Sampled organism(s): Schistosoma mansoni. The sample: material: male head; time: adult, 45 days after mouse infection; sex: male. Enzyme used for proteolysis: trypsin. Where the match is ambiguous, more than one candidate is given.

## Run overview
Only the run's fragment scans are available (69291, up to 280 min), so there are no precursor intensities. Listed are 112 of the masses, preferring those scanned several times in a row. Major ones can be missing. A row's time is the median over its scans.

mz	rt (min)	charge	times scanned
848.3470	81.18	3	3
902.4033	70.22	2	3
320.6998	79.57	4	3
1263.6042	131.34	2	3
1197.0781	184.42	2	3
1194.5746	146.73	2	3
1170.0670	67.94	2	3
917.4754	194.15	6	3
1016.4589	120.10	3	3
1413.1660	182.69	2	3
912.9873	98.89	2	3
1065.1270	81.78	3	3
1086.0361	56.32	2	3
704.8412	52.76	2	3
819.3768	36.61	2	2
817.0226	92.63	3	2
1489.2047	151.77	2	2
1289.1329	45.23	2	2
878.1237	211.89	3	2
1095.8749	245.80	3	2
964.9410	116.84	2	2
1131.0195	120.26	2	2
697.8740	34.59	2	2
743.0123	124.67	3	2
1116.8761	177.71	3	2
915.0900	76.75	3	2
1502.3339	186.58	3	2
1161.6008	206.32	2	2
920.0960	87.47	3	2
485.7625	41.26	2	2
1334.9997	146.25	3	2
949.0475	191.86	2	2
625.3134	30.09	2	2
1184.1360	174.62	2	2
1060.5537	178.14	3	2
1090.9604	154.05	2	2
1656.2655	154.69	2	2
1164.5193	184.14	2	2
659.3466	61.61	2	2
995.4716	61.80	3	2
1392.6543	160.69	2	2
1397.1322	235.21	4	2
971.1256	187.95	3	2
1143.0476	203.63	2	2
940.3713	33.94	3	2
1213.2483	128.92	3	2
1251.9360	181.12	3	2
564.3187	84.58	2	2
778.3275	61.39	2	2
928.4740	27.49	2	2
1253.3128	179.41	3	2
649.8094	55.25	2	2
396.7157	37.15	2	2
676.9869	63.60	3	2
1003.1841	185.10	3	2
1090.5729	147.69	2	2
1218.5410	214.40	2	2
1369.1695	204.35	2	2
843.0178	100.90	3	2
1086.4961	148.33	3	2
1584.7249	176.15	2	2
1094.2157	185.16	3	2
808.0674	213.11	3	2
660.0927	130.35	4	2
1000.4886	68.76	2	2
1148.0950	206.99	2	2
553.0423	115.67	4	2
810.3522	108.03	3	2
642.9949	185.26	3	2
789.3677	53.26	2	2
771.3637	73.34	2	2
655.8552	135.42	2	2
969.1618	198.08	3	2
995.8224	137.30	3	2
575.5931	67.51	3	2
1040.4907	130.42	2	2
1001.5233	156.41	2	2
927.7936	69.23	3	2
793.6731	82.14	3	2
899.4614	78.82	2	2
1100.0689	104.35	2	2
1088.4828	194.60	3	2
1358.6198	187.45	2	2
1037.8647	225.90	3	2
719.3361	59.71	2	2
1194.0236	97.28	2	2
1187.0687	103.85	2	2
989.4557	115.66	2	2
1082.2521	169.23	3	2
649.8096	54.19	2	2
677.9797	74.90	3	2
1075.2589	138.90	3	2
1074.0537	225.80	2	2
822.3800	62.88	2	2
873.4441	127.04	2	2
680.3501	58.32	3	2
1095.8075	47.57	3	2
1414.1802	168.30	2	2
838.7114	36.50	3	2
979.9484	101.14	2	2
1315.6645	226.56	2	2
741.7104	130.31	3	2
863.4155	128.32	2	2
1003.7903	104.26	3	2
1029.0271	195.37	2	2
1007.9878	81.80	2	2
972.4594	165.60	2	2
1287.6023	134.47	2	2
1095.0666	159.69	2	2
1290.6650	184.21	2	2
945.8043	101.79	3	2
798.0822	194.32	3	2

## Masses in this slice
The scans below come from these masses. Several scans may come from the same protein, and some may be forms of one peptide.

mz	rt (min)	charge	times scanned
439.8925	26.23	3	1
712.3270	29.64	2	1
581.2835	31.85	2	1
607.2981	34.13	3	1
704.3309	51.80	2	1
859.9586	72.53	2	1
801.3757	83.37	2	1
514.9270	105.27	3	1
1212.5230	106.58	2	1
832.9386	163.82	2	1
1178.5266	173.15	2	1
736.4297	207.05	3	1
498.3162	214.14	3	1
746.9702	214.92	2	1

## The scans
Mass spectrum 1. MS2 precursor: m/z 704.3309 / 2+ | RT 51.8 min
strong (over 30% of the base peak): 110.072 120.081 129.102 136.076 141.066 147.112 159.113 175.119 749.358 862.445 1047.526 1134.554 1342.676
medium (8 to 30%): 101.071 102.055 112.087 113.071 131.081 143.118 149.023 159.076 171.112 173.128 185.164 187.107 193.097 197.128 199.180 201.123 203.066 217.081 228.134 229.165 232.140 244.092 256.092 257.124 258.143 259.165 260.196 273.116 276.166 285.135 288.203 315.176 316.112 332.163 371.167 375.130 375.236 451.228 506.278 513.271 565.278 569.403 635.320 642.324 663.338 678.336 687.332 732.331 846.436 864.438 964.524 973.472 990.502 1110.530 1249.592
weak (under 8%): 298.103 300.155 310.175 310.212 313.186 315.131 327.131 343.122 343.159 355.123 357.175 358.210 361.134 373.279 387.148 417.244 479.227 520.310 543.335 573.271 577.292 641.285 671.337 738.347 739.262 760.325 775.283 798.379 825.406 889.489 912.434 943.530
Proposed sequence: GTDSGQINEMVTR, probability 0.99
Peak labels: 101.071 = imm Q; 102.055 = imm E; 112.087 = imm R-NH3; 131.081 = a2; 141.066 = b2-H2O; 159.076 = b2; 175.119 = y1; 256.092 = b3-H2O; 276.166 = y2; 332.163 = int MVT; 343.122 = b4-H2O; 357.175 = int INE; 358.210 = y3-NH3; 361.134 = b4; 375.130 = int NEM; 375.236 = y3; 506.278 = y4; 635.320 = y5; 641.285 = b7-H2O; 732.331 = y6-NH3; 749.358 = y6; 862.445 = y7; 973.472 = y8-NH3; 990.502 = y8; 1047.526 = y9; 1134.554 = y10; 1249.592 = y11

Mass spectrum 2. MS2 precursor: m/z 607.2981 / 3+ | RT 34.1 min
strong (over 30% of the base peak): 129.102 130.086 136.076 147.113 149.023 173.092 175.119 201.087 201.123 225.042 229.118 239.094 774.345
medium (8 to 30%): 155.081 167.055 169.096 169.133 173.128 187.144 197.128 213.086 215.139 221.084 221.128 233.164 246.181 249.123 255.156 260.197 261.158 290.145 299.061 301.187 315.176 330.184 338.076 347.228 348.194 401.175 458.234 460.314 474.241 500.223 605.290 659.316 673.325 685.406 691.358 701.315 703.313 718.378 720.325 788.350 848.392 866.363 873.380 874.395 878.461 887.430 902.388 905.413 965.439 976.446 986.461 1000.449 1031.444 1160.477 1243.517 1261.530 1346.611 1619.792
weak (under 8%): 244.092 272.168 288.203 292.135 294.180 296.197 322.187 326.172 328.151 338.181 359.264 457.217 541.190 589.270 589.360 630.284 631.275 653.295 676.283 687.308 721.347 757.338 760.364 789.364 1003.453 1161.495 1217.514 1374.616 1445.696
Proposed sequence: AETSNRVDDNEETIVK, probability 0.90
Peak labels: 129.102 = y1-H2O; 130.086 = y1-NH3; 147.113 = y1; 173.092 = a2; 201.087 = b2; 246.181 = y2; 359.264 = y3; 460.314 = y4; 474.241 = y8++; 589.360 = y5; 659.316 = b6; 1619.792 = y14

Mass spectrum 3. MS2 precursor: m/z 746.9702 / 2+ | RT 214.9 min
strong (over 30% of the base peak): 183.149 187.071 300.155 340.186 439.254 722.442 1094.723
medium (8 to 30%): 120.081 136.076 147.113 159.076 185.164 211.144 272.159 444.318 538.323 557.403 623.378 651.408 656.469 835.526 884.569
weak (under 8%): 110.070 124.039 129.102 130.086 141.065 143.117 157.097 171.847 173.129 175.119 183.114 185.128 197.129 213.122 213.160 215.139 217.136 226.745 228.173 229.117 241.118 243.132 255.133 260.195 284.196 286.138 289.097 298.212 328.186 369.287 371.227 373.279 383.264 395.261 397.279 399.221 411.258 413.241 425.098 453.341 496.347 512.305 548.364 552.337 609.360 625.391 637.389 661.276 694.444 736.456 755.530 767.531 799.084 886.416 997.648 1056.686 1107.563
Proposed sequence: GELVPLEVVLALLK, probability 0.99
Peak labels: 129.102 = y1-H2O; 130.086 = y1-NH3; 147.113 = y1; 159.076 = a2; 183.149 = int PL-CO; 185.128 = int LA; 185.164 = int LV-CO; 187.071 = b2; 197.129 = int VP; 211.144 = int PL; 213.160 = int LV; 215.139 = int EL-CO; 229.117 = int EV; 243.132 = int EL; 260.195 = y2; 272.159 = a3; 284.196 = int VLA; 298.212 = int LAL; 300.155 = b3; 328.186 = int EVV; 340.186 = int PLE; 371.227 = a4; 373.279 = y3; 383.264 = int VVLA; 397.279 = int VLAL; 399.221 = b4; 439.254 = int ELVP; 444.318 = y4; 538.323 = int PLEVV; 557.403 = y5; 609.360 = b6; 651.408 = int PLEVVL; 656.469 = y6; 755.530 = y7; 884.569 = y8; 997.648 = y9; 1094.723 = y10

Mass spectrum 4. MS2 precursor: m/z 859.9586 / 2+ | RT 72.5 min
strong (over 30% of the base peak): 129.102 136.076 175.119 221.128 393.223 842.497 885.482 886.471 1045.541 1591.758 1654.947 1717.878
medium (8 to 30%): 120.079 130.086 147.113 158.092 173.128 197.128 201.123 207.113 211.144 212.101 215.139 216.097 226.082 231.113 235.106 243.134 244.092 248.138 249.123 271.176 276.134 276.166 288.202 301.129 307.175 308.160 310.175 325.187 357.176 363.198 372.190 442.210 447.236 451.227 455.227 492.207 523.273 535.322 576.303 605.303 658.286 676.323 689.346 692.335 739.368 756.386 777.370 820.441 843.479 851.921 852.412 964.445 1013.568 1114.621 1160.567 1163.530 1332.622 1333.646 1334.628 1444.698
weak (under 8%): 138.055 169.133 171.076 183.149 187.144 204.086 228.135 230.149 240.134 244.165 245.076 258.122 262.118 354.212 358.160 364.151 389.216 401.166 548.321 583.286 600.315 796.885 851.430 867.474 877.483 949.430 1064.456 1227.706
Proposed sequence: TFNELTKPVIEHYK, probability 0.99
Peak labels: 120.079 = imm F; 129.102 = y1-H2O; 130.086 = y1-NH3; 136.076 = imm Y; 147.113 = y1; 221.128 = a2; 231.113 = b2-H2O; 249.123 = b2; 310.175 = y2; 357.176 = int NEL; 447.236 = y3; 492.207 = b4; 867.474 = y7-H2O; 885.482 = y7; 1013.568 = y8; 1114.621 = y9; 1227.706 = y10

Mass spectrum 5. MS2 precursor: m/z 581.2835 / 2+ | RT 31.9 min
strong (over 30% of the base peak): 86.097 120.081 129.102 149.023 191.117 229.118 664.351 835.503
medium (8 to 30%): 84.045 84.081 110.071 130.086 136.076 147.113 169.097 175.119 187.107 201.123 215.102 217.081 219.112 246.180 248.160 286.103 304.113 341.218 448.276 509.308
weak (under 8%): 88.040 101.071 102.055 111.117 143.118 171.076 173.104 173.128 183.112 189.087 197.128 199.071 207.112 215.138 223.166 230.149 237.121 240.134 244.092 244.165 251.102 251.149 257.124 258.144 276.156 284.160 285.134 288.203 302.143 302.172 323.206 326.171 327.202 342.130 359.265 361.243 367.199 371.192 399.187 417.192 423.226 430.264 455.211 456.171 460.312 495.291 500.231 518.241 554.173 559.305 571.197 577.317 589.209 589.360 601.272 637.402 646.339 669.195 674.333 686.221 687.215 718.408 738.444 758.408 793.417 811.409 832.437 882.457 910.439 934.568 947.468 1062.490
Relative to scan 2, this peptide measures about 658.32 Da lighter. Recurring here: that scan's y1, y2, y3, y4 and y5.
Proposed sequence: VDDNEETIVK, probability 0.90
Peak labels: 84.045 = imm E-H2O; 84.081 = imm K-NH3; 86.097 = imm L/I; 88.040 = imm D; 102.055 = imm E; 129.102 = y1-H2O; 130.086 = y1-NH3; 147.113 = y1; 187.107 = a2; 215.102 = b2; 246.180 = y2; 359.265 = y3; 460.312 = y4; 589.360 = y5; 832.437 = y7; 947.468 = y8; 1062.490 = y9
Apparently also in the isolation window: VEVPTKPAPPK/2 at m/z 581.84, with 229.118 = b2; 244.165 = y2; 341.218 = y3; 509.308 = y5; 637.402 = y6; 835.503 = y8; 934.568 = y9

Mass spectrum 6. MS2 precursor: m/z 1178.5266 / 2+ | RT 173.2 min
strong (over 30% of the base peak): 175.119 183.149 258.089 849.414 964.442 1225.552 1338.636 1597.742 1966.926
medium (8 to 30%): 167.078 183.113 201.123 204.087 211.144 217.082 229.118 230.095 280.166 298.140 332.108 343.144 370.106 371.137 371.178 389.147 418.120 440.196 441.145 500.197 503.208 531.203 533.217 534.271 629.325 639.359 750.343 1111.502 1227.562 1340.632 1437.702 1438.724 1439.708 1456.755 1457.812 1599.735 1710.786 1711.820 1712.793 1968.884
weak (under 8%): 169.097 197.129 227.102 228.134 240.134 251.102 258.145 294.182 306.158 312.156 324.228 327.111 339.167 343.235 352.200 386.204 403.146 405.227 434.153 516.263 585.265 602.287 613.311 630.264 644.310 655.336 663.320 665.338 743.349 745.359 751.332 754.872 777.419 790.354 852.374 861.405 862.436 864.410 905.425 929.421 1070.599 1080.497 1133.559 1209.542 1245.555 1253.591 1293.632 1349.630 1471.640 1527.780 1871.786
Proposed sequence: EVC(cam)PC(cam)LC(cam)VINFDVSEEVMR, probability 0.99
Peak labels: 175.119 = y1; 201.123 = a2; 229.118 = b2; 306.158 = y2; 371.137 = b3-H2O; 371.178 = int PC(cam)L; 389.147 = b3; 405.227 = y3; 418.120 = int C(cam)PC(cam); 434.153 = int C(cam)LC(cam); 516.263 = y4-H2O; 531.203 = int C(cam)PC(cam)L; 534.271 = y4; 663.320 = y5; 750.343 = y6; 790.354 = y13-H2O++; 849.414 = y7; 964.442 = y8; 1111.502 = y9; 1225.552 = y10; 1245.555 = b10; 1338.636 = y11; 1437.702 = y12; 1597.742 = y13; 1710.786 = y14

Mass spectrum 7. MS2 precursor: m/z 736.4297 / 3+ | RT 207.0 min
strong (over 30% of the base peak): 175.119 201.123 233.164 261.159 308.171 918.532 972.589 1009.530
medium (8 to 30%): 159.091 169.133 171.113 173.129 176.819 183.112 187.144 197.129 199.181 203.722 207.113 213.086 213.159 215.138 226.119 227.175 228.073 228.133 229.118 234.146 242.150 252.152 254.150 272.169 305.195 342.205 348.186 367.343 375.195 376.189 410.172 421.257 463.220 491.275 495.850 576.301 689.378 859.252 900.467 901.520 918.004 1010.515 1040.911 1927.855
Proposed sequence: AVHLPILLDLIYQNLSSGIK, probability 0.75
Peak labels: 171.113 = b2; 308.171 = b3; 421.257 = b4; 491.275 = y5; 972.589 = b9; 1009.530 = y9

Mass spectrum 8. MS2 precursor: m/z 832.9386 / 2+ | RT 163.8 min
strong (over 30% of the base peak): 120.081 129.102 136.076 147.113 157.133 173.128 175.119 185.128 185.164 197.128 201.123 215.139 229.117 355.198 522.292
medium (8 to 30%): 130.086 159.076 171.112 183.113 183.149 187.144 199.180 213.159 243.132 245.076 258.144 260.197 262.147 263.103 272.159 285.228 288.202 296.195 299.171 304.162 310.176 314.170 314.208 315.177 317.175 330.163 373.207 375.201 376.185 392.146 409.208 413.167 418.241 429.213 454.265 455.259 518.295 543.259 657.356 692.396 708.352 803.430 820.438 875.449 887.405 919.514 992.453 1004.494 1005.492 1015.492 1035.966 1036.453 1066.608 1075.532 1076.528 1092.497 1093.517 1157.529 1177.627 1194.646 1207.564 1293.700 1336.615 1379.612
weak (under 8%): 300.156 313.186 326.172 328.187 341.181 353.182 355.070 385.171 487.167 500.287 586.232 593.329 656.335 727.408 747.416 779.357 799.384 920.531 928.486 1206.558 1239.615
Proposed sequence: VITIDASGTVDAIFDK, probability 0.90
Peak labels: 120.081 = imm F; 129.102 = y1-H2O; 130.086 = y1-NH3; 147.113 = y1; 185.164 = a2; 213.159 = b2; 296.195 = b3-H2O; 314.208 = b3; 409.208 = y3; 522.292 = y4; 593.329 = y5; 708.352 = y6

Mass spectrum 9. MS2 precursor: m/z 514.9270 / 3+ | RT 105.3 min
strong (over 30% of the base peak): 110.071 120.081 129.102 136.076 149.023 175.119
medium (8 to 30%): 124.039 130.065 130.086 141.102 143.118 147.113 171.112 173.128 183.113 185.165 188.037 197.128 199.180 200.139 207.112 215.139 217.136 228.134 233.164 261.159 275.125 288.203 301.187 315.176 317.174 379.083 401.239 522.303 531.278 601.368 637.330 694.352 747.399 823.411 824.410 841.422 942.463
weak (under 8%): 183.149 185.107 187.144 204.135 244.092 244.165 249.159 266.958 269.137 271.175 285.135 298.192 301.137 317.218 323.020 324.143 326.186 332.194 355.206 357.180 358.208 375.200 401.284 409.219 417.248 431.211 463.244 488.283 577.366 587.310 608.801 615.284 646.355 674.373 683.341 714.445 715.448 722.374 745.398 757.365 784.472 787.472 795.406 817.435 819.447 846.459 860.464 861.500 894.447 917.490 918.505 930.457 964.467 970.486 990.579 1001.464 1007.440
Proposed sequence: FHFNHLSSGDLLR, probability 0.45
Peak labels: 110.071 = imm H; 120.081 = imm F; 175.119 = y1; 271.175 = y2-NH3; 285.135 = b2; 288.203 = y2; 401.284 = y3; 747.399 = y7
Apparently also in the isolation window: GM(ox)WDLSFR/2 at m/z 514.24, with 409.219 = y3; 522.303 = y4; 637.330 = y5; 823.411 = y6

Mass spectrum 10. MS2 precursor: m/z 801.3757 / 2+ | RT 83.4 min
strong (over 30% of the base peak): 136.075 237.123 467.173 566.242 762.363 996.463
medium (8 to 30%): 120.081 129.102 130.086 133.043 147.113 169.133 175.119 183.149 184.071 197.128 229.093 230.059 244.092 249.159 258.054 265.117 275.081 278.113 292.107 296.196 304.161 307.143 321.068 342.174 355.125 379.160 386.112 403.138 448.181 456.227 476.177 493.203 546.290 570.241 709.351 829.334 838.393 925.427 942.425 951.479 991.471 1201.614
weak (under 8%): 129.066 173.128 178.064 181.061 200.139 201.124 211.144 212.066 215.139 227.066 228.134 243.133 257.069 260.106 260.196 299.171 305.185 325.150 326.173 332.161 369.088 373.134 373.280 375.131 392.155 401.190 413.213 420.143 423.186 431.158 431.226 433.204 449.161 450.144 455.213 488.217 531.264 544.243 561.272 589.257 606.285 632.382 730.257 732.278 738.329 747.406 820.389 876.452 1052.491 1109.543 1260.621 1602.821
Proposed sequence: TYNNIAYPVVC(cam)C(cam)K, probability 0.99
Peak labels: 129.102 = y1-H2O; 130.086 = y1-NH3; 133.043 = imm C(cam); 136.075 = imm Y; 147.113 = y1; 169.133 = int PV-CO; 197.128 = int PV; 200.139 = int NI-CO; 228.134 = int NI; 229.093 = int NN; 237.123 = a2; 260.106 = int VC(cam); 265.117 = b2; 278.113 = int YN; 296.196 = int PVV; 299.171 = int NIA; 307.143 = y2; 321.068 = int C(cam)C(cam); 332.161 = int AYP; 342.174 = int NNI; 379.160 = b3; 392.155 = int YNN; 413.213 = int NNIA; 431.226 = int AYPV; 449.161 = y3-H2O; 450.144 = y3-NH3; 456.227 = int PVVC(cam); 467.173 = y3; 476.177 = b4-NH3; 493.203 = b4; 566.242 = y4; 589.257 = b5-NH3; 606.285 = b5; 762.363 = y6; 925.427 = y7; 996.463 = y8; 1109.543 = y9

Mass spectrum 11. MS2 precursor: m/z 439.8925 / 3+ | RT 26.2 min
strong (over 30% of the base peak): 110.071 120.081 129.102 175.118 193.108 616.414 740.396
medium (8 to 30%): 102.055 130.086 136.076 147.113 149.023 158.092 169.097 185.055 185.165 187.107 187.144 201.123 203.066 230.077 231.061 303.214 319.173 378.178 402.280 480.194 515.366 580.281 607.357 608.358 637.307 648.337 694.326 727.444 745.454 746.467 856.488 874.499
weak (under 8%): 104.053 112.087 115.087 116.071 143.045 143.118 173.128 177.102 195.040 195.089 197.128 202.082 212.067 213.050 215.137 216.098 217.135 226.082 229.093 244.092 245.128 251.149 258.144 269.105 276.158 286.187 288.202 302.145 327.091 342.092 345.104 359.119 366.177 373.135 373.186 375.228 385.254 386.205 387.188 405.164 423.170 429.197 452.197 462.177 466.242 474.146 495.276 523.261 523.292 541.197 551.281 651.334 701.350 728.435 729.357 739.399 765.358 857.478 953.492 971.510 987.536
Compared with scan 5, the neutral mass is about 156.10 Da heavier. Shifted by that mass: that scan's y1 to 303.214 (y2 here), y2 to 402.280 (y3 here), y3 to 515.366 (y4 here), y4 to 616.414 (y5 here), y5 to 745.454 (y6 here).
Proposed sequence: VDDNEETIVKR, probability 0.99
Peak labels: 102.055 = imm E; 112.087 = imm R-NH3; 158.092 = y1-NH3; 175.118 = y1; 187.107 = a2; 286.187 = y2-NH3; 303.214 = y2; 345.104 = int DDN; 359.119 = int DNE; 373.135 = int NEE; 385.254 = y3-NH3; 402.280 = y3; 474.146 = int DDNE; 515.366 = y4; 616.414 = y5; 727.444 = y6-H2O; 728.435 = y6-NH3; 745.454 = y6; 856.488 = y7-H2O; 857.478 = y7-NH3; 874.499 = y7; 971.510 = y8-NH3
Apparently also in the isolation window: HGGGGGGFGGGGFGSR/3 at m/z 440.87, with 195.089 = b2; 319.173 = y3; 423.170 = b6; 466.242 = y4; 480.194 = b7; 523.261 = y5; 580.281 = y6; 637.307 = y7; 694.326 = y8

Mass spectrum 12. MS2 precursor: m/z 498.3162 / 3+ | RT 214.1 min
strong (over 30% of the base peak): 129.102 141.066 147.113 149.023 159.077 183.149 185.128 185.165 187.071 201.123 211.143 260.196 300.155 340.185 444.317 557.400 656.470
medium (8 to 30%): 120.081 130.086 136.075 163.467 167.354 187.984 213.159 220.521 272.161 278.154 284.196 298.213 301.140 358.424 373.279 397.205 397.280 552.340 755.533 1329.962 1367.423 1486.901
Same neutral mass as scan 3, at another charge. The peaks in common include that scan's b3, y1, y2, y3, y4, y5, y6 and y7.
Proposed sequence: GELVPLEVVLALLK, probability 0.99
Peak labels: 129.102 = y1-H2O; 130.086 = y1-NH3; 147.113 = y1; 159.077 = a2; 187.071 = b2; 260.196 = y2; 272.161 = a3; 284.196 = int VLA; 298.213 = int LAL; 300.155 = b3; 340.185 = int PLE; 373.279 = y3; 397.280 = int VLAL; 444.317 = y4; 557.400 = y5; 656.470 = y6; 755.533 = y7

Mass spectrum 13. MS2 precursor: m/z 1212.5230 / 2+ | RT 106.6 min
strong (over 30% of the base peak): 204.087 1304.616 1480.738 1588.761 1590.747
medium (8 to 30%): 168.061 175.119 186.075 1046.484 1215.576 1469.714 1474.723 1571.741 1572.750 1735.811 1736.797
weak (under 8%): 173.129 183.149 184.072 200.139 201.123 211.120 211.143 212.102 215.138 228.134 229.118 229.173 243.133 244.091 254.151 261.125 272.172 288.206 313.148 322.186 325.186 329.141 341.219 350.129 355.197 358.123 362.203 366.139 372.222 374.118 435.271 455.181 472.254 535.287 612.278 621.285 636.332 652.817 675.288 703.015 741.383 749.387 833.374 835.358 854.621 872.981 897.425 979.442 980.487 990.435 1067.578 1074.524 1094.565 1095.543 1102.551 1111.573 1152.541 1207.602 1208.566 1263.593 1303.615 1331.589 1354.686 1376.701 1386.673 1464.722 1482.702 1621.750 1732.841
Proposed sequence: unknown

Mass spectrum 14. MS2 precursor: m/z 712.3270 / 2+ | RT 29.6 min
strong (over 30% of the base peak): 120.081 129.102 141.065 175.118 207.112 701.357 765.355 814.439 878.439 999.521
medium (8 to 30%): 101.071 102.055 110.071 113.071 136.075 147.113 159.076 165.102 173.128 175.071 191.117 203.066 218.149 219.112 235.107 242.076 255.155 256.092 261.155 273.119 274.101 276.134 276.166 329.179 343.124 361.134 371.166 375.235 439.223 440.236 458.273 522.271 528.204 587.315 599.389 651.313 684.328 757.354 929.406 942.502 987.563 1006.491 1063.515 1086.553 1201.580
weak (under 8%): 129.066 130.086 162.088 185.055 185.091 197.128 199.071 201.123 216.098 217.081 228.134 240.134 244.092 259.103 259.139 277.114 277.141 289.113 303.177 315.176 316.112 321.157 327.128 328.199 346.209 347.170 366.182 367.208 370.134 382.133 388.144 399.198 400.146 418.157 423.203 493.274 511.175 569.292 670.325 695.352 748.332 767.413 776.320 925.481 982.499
Relative to scan 1, this peptide measures about 15.99 Da heavier. Recurring here: scan 1's b2, b4, y1, y2 and y3. Moved by the same mass: that scan's y4 to 522.271, y5 to 651.313, y6 to 765.355, y7 to 878.439, y8 to 1006.491.
Proposed sequence: GTDSGQINEM(ox)VTR, probability 0.99
Peak labels: 101.071 = imm Q; 102.055 = imm E; 141.065 = b2-H2O; 159.076 = b2; 175.118 = y1; 256.092 = b3-H2O; 259.139 = y2-NH3; 273.119 = int SGQ; 274.101 = b3; 276.166 = y2; 343.124 = b4-H2O; 361.134 = b4; 375.235 = y3; 388.144 = int DSGQ; 400.146 = b5-H2O; 418.157 = b5; 458.273 = y4-CH4SO; 522.271 = y4; 528.204 = b6-H2O; 587.315 = y5-CH4SO; 651.313 = y5; 701.357 = y6-CH4SO; 748.332 = y6-NH3; 765.355 = y6; 814.439 = y7-CH4SO; 878.439 = y7; 942.502 = y8-CH4SO; 999.521 = y9-CH4SO; 1006.491 = y8; 1063.515 = y9; 1086.553 = y10-CH4SO; 1201.580 = y11-CH4SO

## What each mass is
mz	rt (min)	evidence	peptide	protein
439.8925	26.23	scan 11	VDDNEETIVKR	Smp_071390 (or a close relative)
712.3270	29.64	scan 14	GTDSGQINEM(ox)VTR	Putative tetraspanin-CD63 receptor (A0A3Q0KN99)
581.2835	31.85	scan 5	VDDNEETIVK	Smp_071390 (or a close relative)
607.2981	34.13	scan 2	AETSNRVDDNEETIVK	Smp_071390 (or a close relative)
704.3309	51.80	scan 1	GTDSGQINEMVTR	Putative tetraspanin-CD63 receptor (A0A3Q0KN99)
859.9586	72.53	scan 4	TFNELTKPVIEHYK	Smp_071390 (or a close relative)
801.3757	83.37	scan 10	TYNNIAYPVVC(cam)C(cam)K	Putative tetraspanin-CD63 receptor (A0A3Q0KN99)
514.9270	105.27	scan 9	FHFNHLSSGDLLR (only a guess)	Smp_071390 (or a close relative), if the peptide is right
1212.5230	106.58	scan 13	no label	-
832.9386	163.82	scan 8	VITIDASGTVDAIFDK	Smp_071390 (or a close relative)
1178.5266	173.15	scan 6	EVC(cam)PC(cam)LC(cam)VINFDVSEEVMR	Smp_071390 (or a close relative)
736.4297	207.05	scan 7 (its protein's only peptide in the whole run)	AVHLPILLDLIYQNLSSGIK (uncertain)	Ribosomal_S10 domain-containing protein (G4VAL9), if the peptide is right (rests on one peptide)
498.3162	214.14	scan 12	GELVPLEVVLALLK	Smp_071390 (or a close relative)
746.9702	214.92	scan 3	GELVPLEVVLALLK	Smp_071390 (or a close relative)

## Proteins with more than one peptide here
- Scans 1, 10 and 14: 2 peptides of Putative tetraspanin-CD63 receptor (A0A3Q0KN99). These scans cover residues 57-69 and 197-209 of its 278 residues.
- Scans 2, 3, 4, 5, 6, 8, 11 and 12: 7 peptides of Adenylate kinase 1 (Smp_071390, G4V9S0). These scans cover residues 65-78, 109-127, 134-150, 153-166 and 171-186 of its 197 residues. Each could also come from a close relative. Scan 9 may belong here too.